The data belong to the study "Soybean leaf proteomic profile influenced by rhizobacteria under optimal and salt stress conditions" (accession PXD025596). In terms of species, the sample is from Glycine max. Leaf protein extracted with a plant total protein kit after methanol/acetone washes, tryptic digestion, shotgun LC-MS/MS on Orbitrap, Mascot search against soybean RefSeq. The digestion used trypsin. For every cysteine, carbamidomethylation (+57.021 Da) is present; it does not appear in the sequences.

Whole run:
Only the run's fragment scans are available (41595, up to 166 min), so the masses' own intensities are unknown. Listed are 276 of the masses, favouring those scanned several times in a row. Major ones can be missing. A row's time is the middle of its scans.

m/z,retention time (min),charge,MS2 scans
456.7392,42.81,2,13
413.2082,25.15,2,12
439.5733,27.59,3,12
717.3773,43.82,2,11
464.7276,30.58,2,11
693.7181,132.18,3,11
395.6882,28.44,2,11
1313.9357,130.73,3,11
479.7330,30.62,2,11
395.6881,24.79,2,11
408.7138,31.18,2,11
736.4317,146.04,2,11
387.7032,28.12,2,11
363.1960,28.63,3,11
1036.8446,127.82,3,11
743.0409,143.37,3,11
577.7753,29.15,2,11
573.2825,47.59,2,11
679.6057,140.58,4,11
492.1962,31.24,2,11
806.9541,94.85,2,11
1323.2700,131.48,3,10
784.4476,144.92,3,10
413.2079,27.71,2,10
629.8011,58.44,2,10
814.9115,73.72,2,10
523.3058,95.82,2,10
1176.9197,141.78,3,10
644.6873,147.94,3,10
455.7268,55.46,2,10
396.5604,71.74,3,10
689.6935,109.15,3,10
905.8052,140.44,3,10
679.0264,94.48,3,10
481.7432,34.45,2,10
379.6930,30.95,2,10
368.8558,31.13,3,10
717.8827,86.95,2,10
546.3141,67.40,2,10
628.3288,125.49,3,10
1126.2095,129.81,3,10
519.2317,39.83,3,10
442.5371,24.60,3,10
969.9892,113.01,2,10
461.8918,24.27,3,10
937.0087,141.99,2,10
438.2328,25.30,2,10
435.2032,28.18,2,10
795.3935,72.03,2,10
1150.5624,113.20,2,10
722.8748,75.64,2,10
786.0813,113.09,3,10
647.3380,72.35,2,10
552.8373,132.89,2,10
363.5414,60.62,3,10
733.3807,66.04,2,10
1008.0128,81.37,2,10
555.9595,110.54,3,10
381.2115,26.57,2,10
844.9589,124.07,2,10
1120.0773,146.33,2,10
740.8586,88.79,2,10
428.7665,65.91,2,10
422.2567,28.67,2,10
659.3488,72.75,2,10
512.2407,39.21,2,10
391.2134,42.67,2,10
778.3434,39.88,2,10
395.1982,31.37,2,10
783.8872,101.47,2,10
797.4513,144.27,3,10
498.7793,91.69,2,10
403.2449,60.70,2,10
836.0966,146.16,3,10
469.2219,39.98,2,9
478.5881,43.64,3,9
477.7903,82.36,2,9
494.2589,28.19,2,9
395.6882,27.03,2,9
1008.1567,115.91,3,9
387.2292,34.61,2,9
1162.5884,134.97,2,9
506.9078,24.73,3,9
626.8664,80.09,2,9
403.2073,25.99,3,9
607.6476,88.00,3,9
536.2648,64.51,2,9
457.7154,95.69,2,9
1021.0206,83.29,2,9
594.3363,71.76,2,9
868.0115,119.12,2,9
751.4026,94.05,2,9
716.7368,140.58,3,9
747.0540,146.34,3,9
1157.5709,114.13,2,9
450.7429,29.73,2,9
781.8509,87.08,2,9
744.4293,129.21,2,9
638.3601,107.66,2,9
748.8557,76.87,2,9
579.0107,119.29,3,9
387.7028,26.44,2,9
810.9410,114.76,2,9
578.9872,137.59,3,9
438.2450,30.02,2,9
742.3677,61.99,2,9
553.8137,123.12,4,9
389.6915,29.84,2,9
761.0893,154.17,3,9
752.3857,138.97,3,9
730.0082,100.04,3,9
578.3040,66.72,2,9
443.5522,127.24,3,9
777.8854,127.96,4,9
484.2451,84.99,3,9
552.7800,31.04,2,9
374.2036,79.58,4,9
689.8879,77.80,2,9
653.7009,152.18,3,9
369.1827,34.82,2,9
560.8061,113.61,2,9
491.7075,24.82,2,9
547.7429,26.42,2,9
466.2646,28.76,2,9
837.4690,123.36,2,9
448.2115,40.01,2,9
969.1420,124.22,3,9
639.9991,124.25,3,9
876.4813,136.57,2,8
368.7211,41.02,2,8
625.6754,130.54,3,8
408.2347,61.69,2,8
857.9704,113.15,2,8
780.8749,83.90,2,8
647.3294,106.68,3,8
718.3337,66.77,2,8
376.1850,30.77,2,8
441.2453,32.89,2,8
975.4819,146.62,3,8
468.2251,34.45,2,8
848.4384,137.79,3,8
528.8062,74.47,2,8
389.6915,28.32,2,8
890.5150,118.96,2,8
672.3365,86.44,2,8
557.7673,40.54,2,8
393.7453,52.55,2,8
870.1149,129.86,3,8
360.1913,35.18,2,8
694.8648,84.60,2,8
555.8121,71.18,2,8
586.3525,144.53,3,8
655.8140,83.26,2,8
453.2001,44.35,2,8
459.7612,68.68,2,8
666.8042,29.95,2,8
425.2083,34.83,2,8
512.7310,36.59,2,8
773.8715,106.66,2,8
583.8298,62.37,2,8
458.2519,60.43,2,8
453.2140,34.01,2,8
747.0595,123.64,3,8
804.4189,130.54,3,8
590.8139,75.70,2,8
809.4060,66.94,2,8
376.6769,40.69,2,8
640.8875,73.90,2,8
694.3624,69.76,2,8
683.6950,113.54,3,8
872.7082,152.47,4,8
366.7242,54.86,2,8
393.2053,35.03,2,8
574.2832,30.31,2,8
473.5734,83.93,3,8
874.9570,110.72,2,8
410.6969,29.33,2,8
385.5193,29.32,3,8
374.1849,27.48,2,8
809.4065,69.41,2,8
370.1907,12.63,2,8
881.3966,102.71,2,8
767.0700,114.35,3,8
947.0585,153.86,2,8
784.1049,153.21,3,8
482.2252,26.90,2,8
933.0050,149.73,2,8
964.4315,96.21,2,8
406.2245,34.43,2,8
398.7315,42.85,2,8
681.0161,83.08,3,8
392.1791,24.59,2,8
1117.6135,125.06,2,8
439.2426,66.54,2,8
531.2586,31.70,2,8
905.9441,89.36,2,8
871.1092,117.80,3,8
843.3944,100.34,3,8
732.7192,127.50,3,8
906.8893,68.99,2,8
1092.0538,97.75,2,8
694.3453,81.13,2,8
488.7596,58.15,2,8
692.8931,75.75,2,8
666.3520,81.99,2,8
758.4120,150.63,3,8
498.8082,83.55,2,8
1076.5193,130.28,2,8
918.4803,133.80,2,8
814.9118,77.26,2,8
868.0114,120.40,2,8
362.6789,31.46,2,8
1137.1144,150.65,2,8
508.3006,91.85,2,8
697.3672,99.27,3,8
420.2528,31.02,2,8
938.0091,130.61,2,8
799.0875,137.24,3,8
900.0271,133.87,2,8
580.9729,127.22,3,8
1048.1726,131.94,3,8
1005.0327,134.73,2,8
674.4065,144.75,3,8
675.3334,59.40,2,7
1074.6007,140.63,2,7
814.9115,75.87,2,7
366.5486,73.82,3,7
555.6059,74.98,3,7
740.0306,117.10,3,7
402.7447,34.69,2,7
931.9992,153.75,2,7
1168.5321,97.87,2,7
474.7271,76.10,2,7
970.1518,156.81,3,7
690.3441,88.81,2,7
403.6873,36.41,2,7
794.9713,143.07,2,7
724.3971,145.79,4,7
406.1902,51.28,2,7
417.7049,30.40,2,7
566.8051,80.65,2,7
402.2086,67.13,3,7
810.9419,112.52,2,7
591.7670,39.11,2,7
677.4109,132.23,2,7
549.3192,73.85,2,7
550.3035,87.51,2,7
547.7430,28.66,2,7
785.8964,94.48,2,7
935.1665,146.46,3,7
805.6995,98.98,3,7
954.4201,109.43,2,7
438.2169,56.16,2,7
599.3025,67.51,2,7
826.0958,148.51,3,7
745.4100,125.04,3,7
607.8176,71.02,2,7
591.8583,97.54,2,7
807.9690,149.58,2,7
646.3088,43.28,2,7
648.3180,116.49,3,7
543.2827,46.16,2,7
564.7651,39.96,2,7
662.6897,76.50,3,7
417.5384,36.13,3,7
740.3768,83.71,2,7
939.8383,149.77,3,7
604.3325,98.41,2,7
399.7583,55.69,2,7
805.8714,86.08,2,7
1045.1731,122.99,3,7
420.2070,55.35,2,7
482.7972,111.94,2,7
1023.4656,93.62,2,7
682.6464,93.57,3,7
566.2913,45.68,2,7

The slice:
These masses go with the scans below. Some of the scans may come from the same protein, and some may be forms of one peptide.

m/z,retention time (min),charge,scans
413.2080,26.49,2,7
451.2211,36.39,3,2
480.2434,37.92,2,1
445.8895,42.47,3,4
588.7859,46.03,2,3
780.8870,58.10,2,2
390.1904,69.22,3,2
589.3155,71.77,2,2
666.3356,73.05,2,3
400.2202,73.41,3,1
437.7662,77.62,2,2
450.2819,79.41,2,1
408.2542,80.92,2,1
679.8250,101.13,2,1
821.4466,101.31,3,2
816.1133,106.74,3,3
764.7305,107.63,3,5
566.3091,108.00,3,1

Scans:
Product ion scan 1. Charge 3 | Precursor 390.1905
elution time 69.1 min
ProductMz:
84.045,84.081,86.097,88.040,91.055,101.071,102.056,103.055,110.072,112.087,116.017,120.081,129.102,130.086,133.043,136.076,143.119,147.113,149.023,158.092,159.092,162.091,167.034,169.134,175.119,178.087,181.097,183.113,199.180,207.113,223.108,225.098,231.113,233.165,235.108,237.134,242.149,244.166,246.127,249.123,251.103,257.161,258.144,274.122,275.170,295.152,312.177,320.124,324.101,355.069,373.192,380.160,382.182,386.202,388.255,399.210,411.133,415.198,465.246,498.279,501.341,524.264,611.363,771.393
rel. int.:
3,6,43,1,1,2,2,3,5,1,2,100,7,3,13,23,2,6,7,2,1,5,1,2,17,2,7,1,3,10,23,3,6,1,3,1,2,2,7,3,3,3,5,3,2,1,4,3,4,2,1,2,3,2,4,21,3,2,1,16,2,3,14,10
Candidate: FSYCLVSHR [0.99]
Identified fragments: 86.097 = L/I immonium, 110.072 = H immonium, 112.087 = R-NH3 immonium, 120.081 = F immonium, 133.043 = C(cam) immonium, 136.076 = Y immonium, 158.092 = y1-NH3, 175.119 = y1, 207.113 = a2, 223.108 = internal SY-CO, 225.098 = internal SH, 235.108 = b2, 246.127 = internal CL-CO, 251.103 = internal SY, 274.122 = internal CL, 295.152 = y2-NH3, 312.177 = y2, 324.101 = internal YC, 373.192 = internal CLV, 380.160 = b3-H2O, 382.182 = y3-NH3, 386.202 = y6++, 399.210 = y3, 411.133 = internal SYC, 498.279 = y4, 611.363 = y5, 771.393 = y6

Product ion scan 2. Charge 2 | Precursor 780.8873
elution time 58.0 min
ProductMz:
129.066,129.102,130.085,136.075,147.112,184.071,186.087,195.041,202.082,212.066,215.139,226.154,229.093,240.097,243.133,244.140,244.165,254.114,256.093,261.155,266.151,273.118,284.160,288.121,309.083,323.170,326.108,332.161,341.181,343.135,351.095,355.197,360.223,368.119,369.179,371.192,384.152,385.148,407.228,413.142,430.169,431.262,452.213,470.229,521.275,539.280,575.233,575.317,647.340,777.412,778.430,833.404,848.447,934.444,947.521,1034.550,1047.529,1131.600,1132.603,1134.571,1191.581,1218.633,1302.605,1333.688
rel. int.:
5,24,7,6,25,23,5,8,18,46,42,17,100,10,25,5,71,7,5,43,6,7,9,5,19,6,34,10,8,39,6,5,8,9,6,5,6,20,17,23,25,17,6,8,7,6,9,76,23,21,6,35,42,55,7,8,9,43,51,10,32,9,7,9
Candidate: NNNSPSVATTPAYPK [0.99]
Identified fragments: 129.102 = y1-H2O, 130.085 = y1-NH3, 136.075 = Y immonium, 147.112 = y1, 184.071 = internal NS-H2O, 202.082 = internal NS, 212.066 = b2-NH3, 226.154 = y2-H2O, 229.093 = b2, 244.165 = y2, 266.151 = internal PSV-H2O, 284.160 = internal PSV, 326.108 = b3-NH3, 332.161 = internal PAY, 343.135 = b3, 355.197 = internal PSVA, 371.192 = internal SPSV, 407.228 = y3, 413.142 = b4-NH3, 430.169 = b4, 575.317 = y5, 777.412 = y7, 848.447 = y8, 947.521 = y9, 1034.550 = y10, 1131.600 = y11, 1132.603 = y11 iso1, 1218.633 = y12

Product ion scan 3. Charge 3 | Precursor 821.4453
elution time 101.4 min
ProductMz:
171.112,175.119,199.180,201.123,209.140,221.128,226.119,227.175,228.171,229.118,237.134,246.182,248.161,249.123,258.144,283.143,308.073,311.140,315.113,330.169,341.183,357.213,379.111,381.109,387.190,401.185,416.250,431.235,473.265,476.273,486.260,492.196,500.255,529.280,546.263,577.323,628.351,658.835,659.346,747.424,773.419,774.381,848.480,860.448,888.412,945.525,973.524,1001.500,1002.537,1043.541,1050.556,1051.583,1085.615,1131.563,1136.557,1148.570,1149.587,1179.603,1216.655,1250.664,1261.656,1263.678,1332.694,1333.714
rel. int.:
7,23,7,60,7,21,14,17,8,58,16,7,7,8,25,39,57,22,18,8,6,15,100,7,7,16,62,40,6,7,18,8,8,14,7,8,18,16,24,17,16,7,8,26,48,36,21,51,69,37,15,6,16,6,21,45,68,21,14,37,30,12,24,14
Candidate: VETGVVKPGM[Oxidation]VVTFGPTGLTTEVK [0.99]
Identified fragments: 201.123 = a2, 228.171 = y2-H2O, 229.118 = b2, 246.182 = y2, 258.144 = internal TGV, 330.169 = b3, 357.213 = b7++, 387.190 = b4, 401.185 = internal PGM[Oxidation]V, 473.265 = y9++, 476.273 = y4, 486.260 = b5, 500.255 = internal PGM[Oxidation]VV, 577.323 = y5, 747.424 = y7, 848.480 = y8, 945.525 = y9, 1002.537 = y10, 1149.587 = b23-H2O++, 1250.664 = y12, 1332.694 = y13-NH3
Apparently also in the isolation window: M[Oxidation]CALFINDLDAGAGR (2+, m/z 820.38): 175.119 = y1, 308.073 = b2, 379.111 = b3, 431.235 = y5, 492.196 = b4, 546.263 = y6, 659.346 = y7, 774.381 = y8, 1001.500 = y10, 1148.570 = y11, 1261.656 = y12

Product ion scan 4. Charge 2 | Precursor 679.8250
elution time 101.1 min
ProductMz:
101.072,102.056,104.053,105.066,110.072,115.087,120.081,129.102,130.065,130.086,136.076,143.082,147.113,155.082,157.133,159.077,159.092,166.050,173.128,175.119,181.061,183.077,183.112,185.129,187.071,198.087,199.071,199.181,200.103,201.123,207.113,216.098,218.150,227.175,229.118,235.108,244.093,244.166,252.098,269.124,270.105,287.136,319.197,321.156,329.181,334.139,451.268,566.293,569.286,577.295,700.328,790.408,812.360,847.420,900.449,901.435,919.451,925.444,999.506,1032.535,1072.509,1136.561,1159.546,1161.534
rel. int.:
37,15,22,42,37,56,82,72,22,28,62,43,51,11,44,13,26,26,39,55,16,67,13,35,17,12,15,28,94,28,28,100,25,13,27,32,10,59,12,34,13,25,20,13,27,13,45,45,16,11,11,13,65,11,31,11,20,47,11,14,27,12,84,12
Candidate: AQSFLMDDIYR [0.99]
Identified fragments: 101.072 = Q immonium, 104.053 = M immonium, 120.081 = F immonium, 136.076 = Y immonium, 175.119 = y1, 183.077 = b2-NH3, 200.103 = b2, 269.124 = b3-H2O, 270.105 = b3-NH3, 287.136 = b3, 321.156 = y2-NH3, 451.268 = y3, 566.293 = y4, 812.360 = y6, 925.444 = y7, 1072.509 = y8, 1159.546 = y9

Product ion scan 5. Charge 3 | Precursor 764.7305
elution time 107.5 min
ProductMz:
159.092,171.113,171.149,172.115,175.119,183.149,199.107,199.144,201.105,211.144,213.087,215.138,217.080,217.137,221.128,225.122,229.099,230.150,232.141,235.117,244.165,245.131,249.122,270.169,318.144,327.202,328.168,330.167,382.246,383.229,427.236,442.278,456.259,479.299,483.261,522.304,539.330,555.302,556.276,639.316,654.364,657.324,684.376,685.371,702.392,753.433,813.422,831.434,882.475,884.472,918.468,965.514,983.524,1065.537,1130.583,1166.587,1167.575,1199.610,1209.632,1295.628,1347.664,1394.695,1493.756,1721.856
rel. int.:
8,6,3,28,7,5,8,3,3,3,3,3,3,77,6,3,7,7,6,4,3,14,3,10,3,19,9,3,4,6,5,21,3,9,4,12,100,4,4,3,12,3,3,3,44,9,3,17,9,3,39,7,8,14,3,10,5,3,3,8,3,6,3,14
Candidate: MIPTKPMVVETFSEYPPLGR [0.99]
Identified fragments: 171.113 = internal LG, 171.149 = internal VV-CO, 175.119 = y1, 183.149 = internal IP-CO, 199.107 = internal PT, 199.144 = internal VV, 201.105 = internal PM-CO, 211.144 = internal IP, 217.137 = a2, 221.128 = internal TF-CO, 229.099 = internal PM, 230.150 = internal TK, 232.141 = y2, 245.131 = b2, 249.122 = internal TF, 270.169 = y5++, 327.202 = internal PTK, 328.168 = internal PMV, 330.167 = internal VET, 427.236 = internal PMVV, 442.278 = y4, 522.304 = y5-NH3, 539.330 = y5, 556.276 = internal PMVVE, 639.316 = y11-H2O++, 654.364 = internal PTKPMV, 657.324 = internal PMVVET, 685.371 = y6-NH3, 702.392 = y6, 813.422 = y7-H2O, 831.434 = y7, 918.468 = y8, 1065.537 = y9, 1166.587 = y10, 1209.632 = b11-H2O, 1295.628 = y11, 1394.695 = y12, 1493.756 = y13, 1721.856 = y15

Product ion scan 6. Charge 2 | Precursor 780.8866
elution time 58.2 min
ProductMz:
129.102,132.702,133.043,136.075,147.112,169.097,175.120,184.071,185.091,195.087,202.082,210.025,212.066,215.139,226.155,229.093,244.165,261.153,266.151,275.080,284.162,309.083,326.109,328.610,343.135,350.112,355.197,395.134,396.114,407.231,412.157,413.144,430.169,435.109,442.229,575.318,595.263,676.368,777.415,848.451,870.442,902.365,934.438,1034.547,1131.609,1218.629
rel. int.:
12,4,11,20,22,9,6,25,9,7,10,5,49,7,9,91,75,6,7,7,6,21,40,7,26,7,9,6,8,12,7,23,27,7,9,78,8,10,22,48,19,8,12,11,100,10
The same precursor as scan 2 and at about the same time. The peaks in common include scan 2's y2, y3, y5, y7, y8, y10, y11 and y12.
Candidate: NNNSPSVATTPAYPK [0.99]
Identified fragments: 129.102 = y1-H2O, 136.075 = Y immonium, 147.112 = y1, 169.097 = internal PA, 184.071 = internal NS-H2O, 185.091 = internal SP, 202.082 = internal NS, 212.066 = b2-NH3, 226.155 = y2-H2O, 229.093 = b2, 244.165 = y2, 266.151 = internal PSV-H2O, 284.162 = internal PSV, 326.109 = b3-NH3, 343.135 = b3, 355.197 = internal PSVA, 407.231 = y3, 412.157 = b4-H2O, 413.144 = b4-NH3, 430.169 = b4, 575.318 = y5, 676.368 = y6, 777.415 = y7, 848.451 = y8, 1034.547 = y10, 1131.609 = y11, 1218.629 = y12

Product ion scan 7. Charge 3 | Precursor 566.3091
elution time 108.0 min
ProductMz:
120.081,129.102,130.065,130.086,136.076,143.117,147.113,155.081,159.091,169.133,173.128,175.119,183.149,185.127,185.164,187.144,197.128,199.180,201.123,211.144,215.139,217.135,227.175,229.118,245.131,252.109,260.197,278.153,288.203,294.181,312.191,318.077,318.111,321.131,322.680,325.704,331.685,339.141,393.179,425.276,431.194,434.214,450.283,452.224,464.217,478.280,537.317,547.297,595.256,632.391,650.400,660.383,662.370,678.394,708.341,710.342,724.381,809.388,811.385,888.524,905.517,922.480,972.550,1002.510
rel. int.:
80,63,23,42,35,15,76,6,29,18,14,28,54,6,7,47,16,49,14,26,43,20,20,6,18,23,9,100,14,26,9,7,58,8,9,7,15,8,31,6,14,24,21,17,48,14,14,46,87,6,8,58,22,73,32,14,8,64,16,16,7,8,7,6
Candidate: IINHSIPLTLMADMK [0.99]
Identified fragments: 129.102 = y1-H2O, 130.086 = y1-NH3, 147.113 = y1, 173.128 = internal SI-CO, 183.149 = internal IP-CO, 187.144 = internal LT-CO, 197.128 = internal LT-H2O, 199.180 = a2, 201.123 = internal SI, 211.144 = internal IP, 215.139 = internal LT, 217.135 = internal LM-CO, 227.175 = b2, 245.131 = internal LM, 252.109 = internal NH, 278.153 = y2, 294.181 = internal PLT-H2O, 312.191 = internal PLT, 318.111 = internal MAD, 321.131 = internal NHS-H2O, 339.141 = internal NHS, 393.179 = y3, 425.276 = internal IPLT, 431.194 = internal LMAD, 450.283 = a4, 452.224 = internal INHS, 464.217 = y4, 478.280 = b4, 547.297 = b5-H2O, 595.256 = y5, 650.400 = a6, 660.383 = b6-H2O, 678.394 = b6, 708.341 = y6, 809.388 = y7, 888.524 = b8, 922.480 = y8, 972.550 = b9-NH3

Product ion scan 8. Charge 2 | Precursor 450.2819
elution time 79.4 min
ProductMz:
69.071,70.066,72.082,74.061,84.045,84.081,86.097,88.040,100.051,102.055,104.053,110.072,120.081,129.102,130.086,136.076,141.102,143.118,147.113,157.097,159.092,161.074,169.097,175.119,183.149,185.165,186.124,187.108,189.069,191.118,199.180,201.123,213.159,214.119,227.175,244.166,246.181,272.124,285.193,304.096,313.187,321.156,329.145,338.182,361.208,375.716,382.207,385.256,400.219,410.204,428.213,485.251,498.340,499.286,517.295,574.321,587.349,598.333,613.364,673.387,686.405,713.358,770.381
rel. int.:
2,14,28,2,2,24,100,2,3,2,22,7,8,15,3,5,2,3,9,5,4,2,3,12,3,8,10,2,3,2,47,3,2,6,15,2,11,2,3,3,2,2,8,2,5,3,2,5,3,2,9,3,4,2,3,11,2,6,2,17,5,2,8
Candidate: LIVGGVDVK [0.99]
Identified fragments: 72.082 = V immonium, 84.081 = K-NH3 immonium, 86.097 = L/I immonium, 88.040 = D immonium, 129.102 = y1-H2O, 130.086 = y1-NH3, 147.113 = y1, 157.097 = internal VG, 185.165 = internal IV-CO, 199.180 = a2, 213.159 = internal IV, 214.119 = internal VGG, 227.175 = b2, 246.181 = y2, 272.124 = internal GVD, 313.187 = internal VGGV, 329.145 = internal GGVD, 361.208 = y3, 499.286 = y5-H2O, 517.295 = y5, 574.321 = y6, 673.387 = y7
Apparently also in the isolation window: MGDLFYR (2+, m/z 451.21): 175.119 = y1, 189.069 = b2, 304.096 = b3, 338.182 = y2, 485.251 = y3, 598.333 = y4, 713.358 = y5, 770.381 = y6

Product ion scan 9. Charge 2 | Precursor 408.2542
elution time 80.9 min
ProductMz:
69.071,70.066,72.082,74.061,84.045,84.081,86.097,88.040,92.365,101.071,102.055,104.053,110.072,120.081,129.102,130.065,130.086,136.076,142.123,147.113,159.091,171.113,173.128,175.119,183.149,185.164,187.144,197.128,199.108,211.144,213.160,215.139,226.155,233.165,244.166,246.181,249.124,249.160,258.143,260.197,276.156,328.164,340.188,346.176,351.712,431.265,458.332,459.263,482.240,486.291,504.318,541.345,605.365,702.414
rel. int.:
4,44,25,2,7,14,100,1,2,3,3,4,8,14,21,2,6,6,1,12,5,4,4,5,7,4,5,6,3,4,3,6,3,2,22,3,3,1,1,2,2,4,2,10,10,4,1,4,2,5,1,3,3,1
Candidate: IPTFIPK [0.99]
Identified fragments: 70.066 = P immonium, 74.061 = T immonium, 84.081 = K-NH3 immonium, 86.097 = L/I immonium, 120.081 = F immonium, 129.102 = y1-H2O, 130.086 = y1-NH3, 147.113 = y1, 171.113 = internal PT-CO, 183.149 = a2, 199.108 = internal PT, 211.144 = b2, 226.155 = y2-H2O, 244.166 = y2, 249.124 = internal TF, 328.164 = internal PTF-H2O, 346.176 = internal PTF, 351.712 = y6++, 431.265 = a4, 459.263 = b4, 504.318 = y4, 605.365 = y5, 702.414 = y6

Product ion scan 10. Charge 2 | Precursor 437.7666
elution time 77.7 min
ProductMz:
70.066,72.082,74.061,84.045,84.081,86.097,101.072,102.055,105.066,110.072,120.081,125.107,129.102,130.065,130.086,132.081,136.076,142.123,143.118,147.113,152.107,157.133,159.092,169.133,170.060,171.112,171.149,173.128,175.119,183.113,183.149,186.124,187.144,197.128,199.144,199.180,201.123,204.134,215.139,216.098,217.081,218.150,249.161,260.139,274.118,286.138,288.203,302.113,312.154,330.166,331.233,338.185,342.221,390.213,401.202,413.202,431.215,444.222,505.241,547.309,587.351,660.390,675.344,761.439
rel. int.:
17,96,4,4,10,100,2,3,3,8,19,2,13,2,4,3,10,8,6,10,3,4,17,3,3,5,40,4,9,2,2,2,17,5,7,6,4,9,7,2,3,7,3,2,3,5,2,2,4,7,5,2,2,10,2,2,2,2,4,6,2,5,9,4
Candidate: LTLSEIAK [0.99]
Identified fragments: 74.061 = T immonium, 84.045 = E-H2O immonium, 84.081 = K-NH3 immonium, 86.097 = L/I immonium, 102.055 = E immonium, 129.102 = y1-H2O, 130.086 = y1-NH3, 147.113 = y1, 187.144 = a2, 197.128 = b2-H2O, 201.123 = y2-NH3, 215.139 = b2, 218.150 = y2, 312.154 = internal LSE-H2O, 330.166 = internal LSE, 331.233 = y3, 401.202 = internal SEIA, 431.215 = internal TLSE, 547.309 = y5, 660.390 = y6, 761.439 = y7

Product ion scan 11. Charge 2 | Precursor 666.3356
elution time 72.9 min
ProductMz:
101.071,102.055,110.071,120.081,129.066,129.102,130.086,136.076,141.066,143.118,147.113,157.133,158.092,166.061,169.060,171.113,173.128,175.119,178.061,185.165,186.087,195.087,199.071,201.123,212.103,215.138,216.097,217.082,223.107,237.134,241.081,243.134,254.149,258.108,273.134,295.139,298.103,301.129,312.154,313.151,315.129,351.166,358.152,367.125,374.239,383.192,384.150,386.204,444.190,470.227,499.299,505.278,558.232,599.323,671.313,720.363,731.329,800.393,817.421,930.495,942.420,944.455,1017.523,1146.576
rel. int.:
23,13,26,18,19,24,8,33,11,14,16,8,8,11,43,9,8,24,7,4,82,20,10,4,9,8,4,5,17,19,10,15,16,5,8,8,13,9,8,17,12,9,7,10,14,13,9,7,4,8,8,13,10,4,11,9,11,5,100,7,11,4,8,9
Candidate: GQESLPSQMNLK [0.99]
Identified fragments: 101.071 = Q immonium, 102.055 = E immonium, 129.102 = y1-H2O, 130.086 = y1-NH3, 147.113 = y1, 158.092 = a2, 169.060 = b2-NH3, 186.087 = b2, 295.139 = internal PSQ-H2O, 298.103 = b3-NH3, 313.151 = internal PSQ, 315.129 = b3, 374.239 = y3, 384.150 = b4-H2O, 444.190 = internal PSQM, 505.278 = y4, 558.232 = internal PSQMN, 671.313 = internal PSQMNL, 720.363 = y6, 800.393 = y7-NH3, 817.421 = y7, 930.495 = y8, 1017.523 = y9, 1146.576 = y10

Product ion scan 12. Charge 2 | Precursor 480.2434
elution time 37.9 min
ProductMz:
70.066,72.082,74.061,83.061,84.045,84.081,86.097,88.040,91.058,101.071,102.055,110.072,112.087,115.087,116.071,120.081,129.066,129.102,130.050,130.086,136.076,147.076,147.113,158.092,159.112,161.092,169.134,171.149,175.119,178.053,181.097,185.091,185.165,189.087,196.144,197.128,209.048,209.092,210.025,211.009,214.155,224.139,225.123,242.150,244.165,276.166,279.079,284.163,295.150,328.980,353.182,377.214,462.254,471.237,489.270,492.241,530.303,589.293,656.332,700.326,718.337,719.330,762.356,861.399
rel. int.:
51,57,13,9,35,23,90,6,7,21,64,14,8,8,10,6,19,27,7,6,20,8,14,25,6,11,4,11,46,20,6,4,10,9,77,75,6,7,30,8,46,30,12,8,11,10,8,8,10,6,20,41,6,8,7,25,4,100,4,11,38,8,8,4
Candidate: QIEPDTTR [0.99]
Identified fragments: 70.066 = P immonium, 74.061 = T immonium, 84.045 = E-H2O immonium, 86.097 = L/I immonium, 88.040 = D immonium, 101.071 = a1, 102.055 = E immonium, 112.087 = R-NH3 immonium, 158.092 = y1-NH3, 175.119 = y1, 214.155 = a2, 224.139 = b2-H2O, 225.123 = b2-NH3, 242.150 = b2, 276.166 = y2, 295.150 = y5++, 353.182 = b3-H2O, 377.214 = y3, 471.237 = precursor-H2O++, 492.241 = y4, 589.293 = y5, 700.326 = y6-H2O, 718.337 = y6

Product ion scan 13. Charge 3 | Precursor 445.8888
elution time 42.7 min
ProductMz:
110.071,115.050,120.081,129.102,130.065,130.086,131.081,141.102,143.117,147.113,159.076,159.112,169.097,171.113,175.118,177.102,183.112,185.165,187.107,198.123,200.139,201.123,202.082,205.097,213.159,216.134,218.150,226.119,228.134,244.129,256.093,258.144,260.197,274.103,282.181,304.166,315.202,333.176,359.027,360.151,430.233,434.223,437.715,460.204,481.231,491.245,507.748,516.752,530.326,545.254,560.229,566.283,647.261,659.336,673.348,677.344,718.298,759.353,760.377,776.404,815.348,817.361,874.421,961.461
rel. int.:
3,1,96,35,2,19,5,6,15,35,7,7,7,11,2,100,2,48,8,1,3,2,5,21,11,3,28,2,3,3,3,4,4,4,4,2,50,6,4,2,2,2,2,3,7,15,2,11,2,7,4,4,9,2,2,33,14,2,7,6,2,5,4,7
Candidate: GFVASNSKDDPAK [0.99]
Identified fragments: 120.081 = F immonium, 129.102 = y1-H2O, 130.086 = y1-NH3, 131.081 = internal AS-CO, 141.102 = internal PA-CO, 143.117 = internal VA-CO, 147.113 = y1, 159.076 = internal AS, 169.097 = internal PA, 171.113 = internal VA, 177.102 = a2, 198.123 = internal SK-H2O, 200.139 = y2-H2O, 201.123 = y2-NH3, 202.082 = internal SN, 205.097 = b2, 216.134 = internal SK, 218.150 = y2, 244.129 = internal KD, 258.144 = internal VAS, 304.166 = b3, 315.202 = y3, 360.151 = internal ASNS, 430.233 = y4, 437.715 = y8++, 481.231 = y9++, 507.748 = y10-H2O++, 516.752 = y10++, 545.254 = y5, 566.283 = y11++, 673.348 = y6, 760.377 = y7, 874.421 = y8, 961.461 = y9
Apparently also in the isolation window: IVSVGTDAK (2+, m/z 445.25): 213.159 = b2, 333.176 = y3, 434.223 = y4, 491.245 = y5, 677.344 = y7

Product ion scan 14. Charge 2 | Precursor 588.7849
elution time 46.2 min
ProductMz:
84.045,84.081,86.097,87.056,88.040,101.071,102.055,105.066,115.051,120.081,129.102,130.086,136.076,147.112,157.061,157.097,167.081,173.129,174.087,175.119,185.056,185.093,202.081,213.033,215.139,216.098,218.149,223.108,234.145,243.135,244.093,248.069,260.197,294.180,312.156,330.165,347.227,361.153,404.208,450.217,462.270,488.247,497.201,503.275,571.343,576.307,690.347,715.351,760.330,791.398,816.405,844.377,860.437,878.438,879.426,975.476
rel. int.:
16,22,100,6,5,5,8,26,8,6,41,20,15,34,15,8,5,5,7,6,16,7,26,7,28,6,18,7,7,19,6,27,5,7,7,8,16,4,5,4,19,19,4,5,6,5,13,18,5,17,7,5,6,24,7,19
Candidate: SNPSTNNPAFK [0.99]
Identified fragments: 84.081 = K-NH3 immonium, 87.056 = N immonium, 120.081 = F immonium, 129.102 = y1-H2O, 130.086 = y1-NH3, 147.112 = y1, 174.087 = a2, 185.056 = b2-NH3, 202.081 = b2, 294.180 = y2, 462.270 = y4, 488.247 = y9++, 576.307 = y5, 690.347 = y6, 791.398 = y7, 860.437 = y8-H2O, 878.438 = y8, 975.476 = y9

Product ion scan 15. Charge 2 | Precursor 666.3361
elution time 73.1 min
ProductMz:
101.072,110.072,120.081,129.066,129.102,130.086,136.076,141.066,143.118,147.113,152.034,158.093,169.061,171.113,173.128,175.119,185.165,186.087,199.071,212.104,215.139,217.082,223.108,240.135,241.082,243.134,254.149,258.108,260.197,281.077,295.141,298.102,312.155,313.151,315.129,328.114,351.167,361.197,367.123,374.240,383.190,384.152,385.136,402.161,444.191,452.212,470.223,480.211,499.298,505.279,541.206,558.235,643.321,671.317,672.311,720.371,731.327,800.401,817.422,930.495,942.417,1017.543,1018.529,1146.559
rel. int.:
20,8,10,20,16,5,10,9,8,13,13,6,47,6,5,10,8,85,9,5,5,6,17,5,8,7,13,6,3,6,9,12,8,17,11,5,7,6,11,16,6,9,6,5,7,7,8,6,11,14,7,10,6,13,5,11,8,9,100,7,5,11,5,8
Same precursor as scan 11 and at about the same time. The peaks in common include that scan's b2, b3, y1, y3, y4, y6, y7 and y9.
Candidate: GQESLPSQMNLK [0.99]
Identified fragments: 101.072 = Q immonium, 129.102 = y1-H2O, 130.086 = y1-NH3, 147.113 = y1, 158.093 = a2, 169.061 = b2-NH3, 186.087 = b2, 199.071 = internal ES-H2O, 217.082 = internal ES, 258.108 = internal QE, 260.197 = y2, 295.141 = internal PSQ-H2O, 298.102 = b3-NH3, 313.151 = internal PSQ, 315.129 = b3, 374.240 = y3, 384.152 = b4-H2O, 385.136 = b4-NH3, 402.161 = b4, 444.191 = internal PSQM, 505.279 = y4, 558.235 = internal PSQMN, 671.317 = internal PSQMNL, 720.371 = y6, 800.401 = y7-NH3, 817.422 = y7, 1017.543 = y9

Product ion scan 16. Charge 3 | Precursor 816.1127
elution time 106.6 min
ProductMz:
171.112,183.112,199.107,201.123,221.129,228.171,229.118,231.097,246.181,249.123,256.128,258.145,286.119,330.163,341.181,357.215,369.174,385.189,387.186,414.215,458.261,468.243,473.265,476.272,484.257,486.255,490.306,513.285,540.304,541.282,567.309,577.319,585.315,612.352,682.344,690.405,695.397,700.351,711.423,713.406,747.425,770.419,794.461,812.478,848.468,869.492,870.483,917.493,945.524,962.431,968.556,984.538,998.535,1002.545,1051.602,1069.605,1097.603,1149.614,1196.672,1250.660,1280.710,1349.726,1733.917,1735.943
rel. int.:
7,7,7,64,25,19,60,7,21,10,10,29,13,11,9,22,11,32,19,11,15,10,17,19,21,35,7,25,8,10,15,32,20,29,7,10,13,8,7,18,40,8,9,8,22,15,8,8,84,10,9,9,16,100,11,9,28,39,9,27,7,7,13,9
Against scan 3, the neutral mass is about 16.00 Da lighter. Recurring here: that scan's y4, y5, y7, y8, y9, y9++, y10 and y12.
Candidate: VETGVVKPGMVVTFGPTGLTTEVK [0.99]
Identified fragments: 171.112 = internal GL, 199.107 = internal PT, 201.123 = a2, 221.129 = internal TF-CO, 228.171 = y2-H2O, 229.118 = b2, 231.097 = internal ET, 246.181 = y2, 249.123 = internal TF, 256.128 = internal GPT, 258.145 = internal TGV, 286.119 = internal PGM, 330.163 = b3, 357.215 = b7++, 369.174 = b4-H2O, 385.189 = internal PGMV, 387.186 = b4, 414.215 = internal KPGM, 458.261 = y4-H2O, 468.243 = b5-H2O, 473.265 = y9++, 476.272 = y4, 484.257 = internal PGMVV, 486.255 = b5, 540.304 = b11-H2O++, 567.309 = b6-H2O, 577.319 = y5, 690.405 = y6, 747.425 = y7, 848.468 = y8, 945.524 = y9, 984.538 = y10-H2O, 998.535 = b10, 1002.545 = y10, 1069.605 = a11, 1097.603 = b11, 1149.614 = y11, 1196.672 = b12, 1250.660 = y12, 1349.726 = y13, 1733.917 = y17

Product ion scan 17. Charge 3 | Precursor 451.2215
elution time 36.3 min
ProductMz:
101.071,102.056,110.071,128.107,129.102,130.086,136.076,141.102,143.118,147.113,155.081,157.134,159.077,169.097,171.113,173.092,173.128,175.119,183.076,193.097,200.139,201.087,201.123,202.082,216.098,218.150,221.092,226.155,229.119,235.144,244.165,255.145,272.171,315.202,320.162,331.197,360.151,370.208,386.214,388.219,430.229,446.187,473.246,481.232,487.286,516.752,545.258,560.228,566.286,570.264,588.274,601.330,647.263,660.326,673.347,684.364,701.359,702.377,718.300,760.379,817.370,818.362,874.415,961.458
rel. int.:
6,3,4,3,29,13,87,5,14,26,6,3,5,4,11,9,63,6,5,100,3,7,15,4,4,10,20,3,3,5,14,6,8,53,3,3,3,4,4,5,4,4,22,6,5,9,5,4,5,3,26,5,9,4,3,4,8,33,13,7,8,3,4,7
Candidate: GYVASNSKDDPAK [0.99]
Identified fragments: 129.102 = y1-H2O, 130.086 = y1-NH3, 136.076 = Y immonium, 141.102 = internal PA-CO, 143.118 = internal VA-CO, 147.113 = y1, 159.077 = internal AS, 169.097 = internal PA, 171.113 = internal VA, 193.097 = a2, 200.139 = y2-H2O, 201.123 = y2-NH3, 202.082 = internal SN, 218.150 = y2, 221.092 = b2, 315.202 = y3, 320.162 = b3, 360.151 = internal ASNS, 430.229 = y4, 446.187 = internal SKDD, 481.232 = y9++, 516.752 = y10++, 545.258 = y5, 566.286 = y11++, 673.347 = y6, 760.379 = y7, 961.458 = y9
Apparently also in the isolation window: EALDSNPR (2+, m/z 451.22): 175.119 = y1, 201.087 = b2, 272.171 = y2, 386.214 = y3, 473.246 = y4, 588.274 = y5, 701.359 = y6

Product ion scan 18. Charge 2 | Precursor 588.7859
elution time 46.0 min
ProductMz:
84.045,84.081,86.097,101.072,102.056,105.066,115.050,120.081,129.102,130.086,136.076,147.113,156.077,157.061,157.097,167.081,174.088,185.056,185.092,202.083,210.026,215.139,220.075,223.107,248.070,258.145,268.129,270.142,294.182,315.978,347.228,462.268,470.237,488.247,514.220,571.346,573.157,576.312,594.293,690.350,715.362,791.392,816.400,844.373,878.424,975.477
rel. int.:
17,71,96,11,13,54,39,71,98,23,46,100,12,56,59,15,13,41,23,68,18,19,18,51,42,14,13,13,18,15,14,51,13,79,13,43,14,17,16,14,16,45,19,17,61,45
Same precursor as scan 14 and at about the same time. The peaks in common include scan 14's y2, y4, y5, y6, y7, y8, y9 and y9++.
Candidate: SNPSTNNPAFK [0.99]
Identified fragments: 84.081 = K-NH3 immonium, 120.081 = F immonium, 129.102 = y1-H2O, 130.086 = y1-NH3, 147.113 = y1, 174.088 = a2, 185.056 = b2-NH3, 202.083 = b2, 294.182 = y2, 462.268 = y4, 488.247 = y9++, 514.220 = internal PSTNN, 576.312 = y5, 690.350 = y6, 791.392 = y7, 878.424 = y8, 975.477 = y9

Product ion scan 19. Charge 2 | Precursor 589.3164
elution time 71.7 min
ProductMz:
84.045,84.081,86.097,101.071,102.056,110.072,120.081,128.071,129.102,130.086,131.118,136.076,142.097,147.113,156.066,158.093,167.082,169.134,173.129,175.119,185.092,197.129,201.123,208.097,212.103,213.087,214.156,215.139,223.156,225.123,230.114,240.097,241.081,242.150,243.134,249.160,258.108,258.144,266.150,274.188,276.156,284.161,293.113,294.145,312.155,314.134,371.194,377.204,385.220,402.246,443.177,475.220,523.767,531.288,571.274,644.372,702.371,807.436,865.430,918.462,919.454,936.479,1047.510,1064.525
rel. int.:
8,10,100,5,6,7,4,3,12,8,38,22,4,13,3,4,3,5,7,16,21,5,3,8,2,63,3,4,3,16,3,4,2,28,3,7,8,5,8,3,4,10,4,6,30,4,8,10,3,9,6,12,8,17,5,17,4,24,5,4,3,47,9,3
Candidate: LQEYLEQVR [0.99]
Identified fragments: 84.045 = E-H2O immonium, 86.097 = L/I immonium, 101.071 = Q immonium, 102.056 = E immonium, 136.076 = Y immonium, 158.093 = y1-NH3, 175.119 = y1, 214.156 = a2, 215.139 = internal LE-CO, 225.123 = b2-NH3, 230.114 = internal QE-CO, 240.097 = internal QE-H2O, 242.150 = b2, 243.134 = internal LE, 258.108 = internal QE, 266.150 = y4++, 274.188 = y2, 293.113 = internal EY, 371.194 = b3, 385.220 = y3-NH3, 402.246 = y3, 523.767 = y8-H2O++, 531.288 = y4, 644.372 = y5, 807.436 = y6, 918.462 = y7-H2O, 919.454 = y7-NH3, 936.479 = y7, 1047.510 = y8-NH3

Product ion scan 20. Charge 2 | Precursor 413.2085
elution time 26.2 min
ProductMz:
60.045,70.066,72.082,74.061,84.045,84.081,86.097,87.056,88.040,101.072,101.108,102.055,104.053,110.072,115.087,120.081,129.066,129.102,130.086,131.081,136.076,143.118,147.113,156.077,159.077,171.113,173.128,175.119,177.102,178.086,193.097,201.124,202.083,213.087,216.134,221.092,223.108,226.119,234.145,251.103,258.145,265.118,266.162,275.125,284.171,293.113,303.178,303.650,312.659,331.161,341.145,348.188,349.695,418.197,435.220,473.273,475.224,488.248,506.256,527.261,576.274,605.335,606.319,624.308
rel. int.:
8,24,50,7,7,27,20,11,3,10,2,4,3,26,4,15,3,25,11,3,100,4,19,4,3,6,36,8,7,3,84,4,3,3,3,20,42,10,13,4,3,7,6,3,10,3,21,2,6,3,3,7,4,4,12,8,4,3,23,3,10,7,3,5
Relative to scan 17, this peptide measures about 526.24 Da lighter. The peaks in common include scan 17's b2 and y1. Shifted by that mass: that scan's y7 to 234.145 (y2 here), y9 to 435.220 (y4 here).
Candidate: GYVASNSK [0.99]
Identified fragments: 60.045 = S immonium, 72.082 = V immonium, 84.081 = K-NH3 immonium, 87.056 = N immonium, 101.108 = K immonium, 129.102 = y1-H2O, 130.086 = y1-NH3, 131.081 = internal AS-CO, 136.076 = Y immonium, 143.118 = internal VA-CO, 147.113 = y1, 159.077 = internal AS, 171.113 = internal VA, 193.097 = a2, 202.083 = internal SN, 216.134 = y2-H2O, 221.092 = b2, 234.145 = y2, 258.145 = internal VAS, 331.161 = y3-NH3, 348.188 = y3, 418.197 = y4-NH3, 435.220 = y4, 488.248 = y5-H2O, 506.256 = y5

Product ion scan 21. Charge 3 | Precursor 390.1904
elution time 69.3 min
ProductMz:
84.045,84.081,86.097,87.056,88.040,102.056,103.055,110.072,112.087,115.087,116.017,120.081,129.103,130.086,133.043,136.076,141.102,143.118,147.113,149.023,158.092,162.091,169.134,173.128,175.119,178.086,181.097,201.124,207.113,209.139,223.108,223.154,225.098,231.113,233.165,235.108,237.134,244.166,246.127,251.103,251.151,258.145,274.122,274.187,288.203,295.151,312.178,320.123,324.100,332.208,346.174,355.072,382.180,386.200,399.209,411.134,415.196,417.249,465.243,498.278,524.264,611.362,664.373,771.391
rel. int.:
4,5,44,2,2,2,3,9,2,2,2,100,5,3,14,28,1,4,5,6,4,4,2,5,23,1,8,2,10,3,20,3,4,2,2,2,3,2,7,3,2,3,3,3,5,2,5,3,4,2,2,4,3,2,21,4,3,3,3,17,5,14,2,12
The same precursor as scan 1 and at about the same time. Shared peaks include scan 1's b2, y1, y2, y3, y4, y5, y6 and y6++.
Candidate: FSYCLVSHR [0.99]
Identified fragments: 86.097 = L/I immonium, 110.072 = H immonium, 112.087 = R-NH3 immonium, 120.081 = F immonium, 133.043 = C(cam) immonium, 136.076 = Y immonium, 158.092 = y1-NH3, 175.119 = y1, 207.113 = a2, 223.108 = internal SY-CO, 225.098 = internal SH, 235.108 = b2, 246.127 = internal CL-CO, 251.103 = internal SY, 274.122 = internal CL, 295.151 = y2-NH3, 312.178 = y2, 324.100 = internal YC, 382.180 = y3-NH3, 386.200 = y6++, 399.209 = y3, 411.134 = internal SYC, 498.278 = y4, 611.362 = y5, 771.391 = y6

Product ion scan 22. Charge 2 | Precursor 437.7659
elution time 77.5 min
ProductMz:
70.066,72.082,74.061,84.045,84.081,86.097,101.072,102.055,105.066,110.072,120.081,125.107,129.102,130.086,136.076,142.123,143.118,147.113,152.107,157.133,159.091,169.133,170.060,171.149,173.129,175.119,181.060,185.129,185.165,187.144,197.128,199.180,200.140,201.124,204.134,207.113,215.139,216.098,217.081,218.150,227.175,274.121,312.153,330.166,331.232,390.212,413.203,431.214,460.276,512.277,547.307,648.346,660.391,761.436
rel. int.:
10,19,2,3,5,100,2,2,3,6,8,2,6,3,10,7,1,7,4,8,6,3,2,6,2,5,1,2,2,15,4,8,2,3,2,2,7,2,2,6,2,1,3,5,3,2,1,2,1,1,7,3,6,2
The same precursor as scan 10 and at about the same time. Recurring here: scan 10's b2, y1, y2, y3, y5, y6 and y7.
Candidate: LTLSEIAK [0.99]
Identified fragments: 74.061 = T immonium, 84.045 = E-H2O immonium, 84.081 = K-NH3 immonium, 86.097 = L/I immonium, 102.055 = E immonium, 129.102 = y1-H2O, 130.086 = y1-NH3, 147.113 = y1, 157.133 = internal IA-CO, 185.129 = internal IA, 187.144 = a2, 197.128 = b2-H2O, 200.140 = y2-H2O, 201.124 = y2-NH3, 215.139 = b2, 217.081 = internal SE, 218.150 = y2, 312.153 = internal LSE-H2O, 330.166 = internal LSE, 331.232 = y3, 431.214 = internal TLSE, 460.276 = y4, 547.307 = y5, 660.391 = y6, 761.436 = y7

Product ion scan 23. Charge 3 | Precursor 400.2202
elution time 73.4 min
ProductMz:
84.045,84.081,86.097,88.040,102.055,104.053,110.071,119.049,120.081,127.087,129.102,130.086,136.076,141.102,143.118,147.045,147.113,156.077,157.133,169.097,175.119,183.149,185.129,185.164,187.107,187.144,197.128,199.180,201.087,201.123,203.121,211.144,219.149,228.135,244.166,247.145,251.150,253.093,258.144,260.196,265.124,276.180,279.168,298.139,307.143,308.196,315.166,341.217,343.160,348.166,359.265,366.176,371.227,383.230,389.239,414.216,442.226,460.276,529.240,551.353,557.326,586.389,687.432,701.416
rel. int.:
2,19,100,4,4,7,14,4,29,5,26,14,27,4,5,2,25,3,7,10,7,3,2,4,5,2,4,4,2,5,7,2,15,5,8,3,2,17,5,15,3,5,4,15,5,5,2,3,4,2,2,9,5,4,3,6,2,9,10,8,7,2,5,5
Candidate: YLHDLPAEIK [0.99]
Identified fragments: 84.045 = E-H2O immonium, 84.081 = K-NH3 immonium, 86.097 = L/I immonium, 88.040 = D immonium, 102.055 = E immonium, 110.071 = H immonium, 129.102 = y1-H2O, 130.086 = y1-NH3, 136.076 = Y immonium, 141.102 = internal PA-CO, 147.113 = y1, 169.097 = internal PA, 183.149 = internal LP-CO, 201.087 = internal AE, 211.144 = internal LP, 251.150 = internal LH, 253.093 = internal HD, 260.196 = y2, 265.124 = b4++, 279.168 = y5++, 298.139 = internal PAE, 366.176 = internal LHD, 371.227 = y3-H2O, 389.239 = y3, 414.216 = b3, 460.276 = y4, 529.240 = b4, 557.326 = y5

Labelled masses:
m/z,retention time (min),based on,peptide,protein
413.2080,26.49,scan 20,GYVASNSK,TEFS1
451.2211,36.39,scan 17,GYVASNSKDDPAK,TEFS1
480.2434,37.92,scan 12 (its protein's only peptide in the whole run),QIEPDTTR,Serine/threonine-protein phosphatase (I1JBU6) (rests on one peptide)
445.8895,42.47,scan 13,GFVASNSKDDPAK,a variant or close relative of TEFS1
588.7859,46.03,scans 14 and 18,SNPSTNNPAFK,Peptidase A1 domain-containing protein (I1JQ75)
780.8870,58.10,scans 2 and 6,NNNSPSVATTPAYPK,Peptidase A1 domain-containing protein (I1JQ75)
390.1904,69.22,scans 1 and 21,FSYCLVSHR,Peptidase A1 domain-containing protein (I1JQ75)
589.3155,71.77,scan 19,LQEYLEQVR,Pyrophosphate--fructose 6-phosphate 1-phosphotransferase subunit alpha (I1KKN7)
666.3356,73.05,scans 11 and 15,GQESLPSQMNLK,Peptidase A1 domain-containing protein (I1JQ75)
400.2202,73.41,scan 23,YLHDLPAEIK,Fe2OG dioxygenase domain-containing protein (C6T850)
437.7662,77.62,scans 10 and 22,LTLSEIAK,Pyrophosphate--fructose 6-phosphate 1-phosphotransferase subunit alpha (I1KKN7)
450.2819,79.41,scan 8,LIVGGVDVK,a variant or close relative of Peptidase A1 domain-containing protein (I1JQ75)
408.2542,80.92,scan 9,IPTFIPK,Peptidase A1 domain-containing protein (I1JQ75)
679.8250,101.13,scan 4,AQSFLMDDIYR,Pyrophosphate--fructose 6-phosphate 1-phosphotransferase subunit alpha (I1KKN7)
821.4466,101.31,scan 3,VETGVVKPGM[Oxidation]VVTFGPTGLTTEVK,a variant or close relative of TEFS1
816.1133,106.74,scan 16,VETGVVKPGMVVTFGPTGLTTEVK,a variant or close relative of TEFS1
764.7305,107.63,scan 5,MIPTKPMVVETFSEYPPLGR,TEFS1
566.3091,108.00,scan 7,IINHSIPLTLMADMK,Fe2OG dioxygenase domain-containing protein (C6T850)

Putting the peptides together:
- Scans 1, 2, 6, 8, 9, 11, 14, 15, 18 and 21: 6 peptides of Peptidase A1 domain-containing protein (LOC100805927, I1JQ75) or of its close relatives.
- Scans 3, 5, 13, 16, 17 and 20: 5 peptides of Elongation factor 1-alpha (TEFS1, P25698) or of its close relatives.
- Scans 4, 10, 19 and 22: 3 peptides of Pyrophosphate--fructose 6-phosphate 1-phosphotransferase subunit alpha (LOC100800863, I1KKN7). These scans cover residues 296-303, 526-536 and 569-577 of its 617 residues.
- Scans 7 and 23: 2 peptides of Fe2OG dioxygenase domain-containing protein (C6T850). These scans cover residues 34-48 and 53-62 of its 299 residues.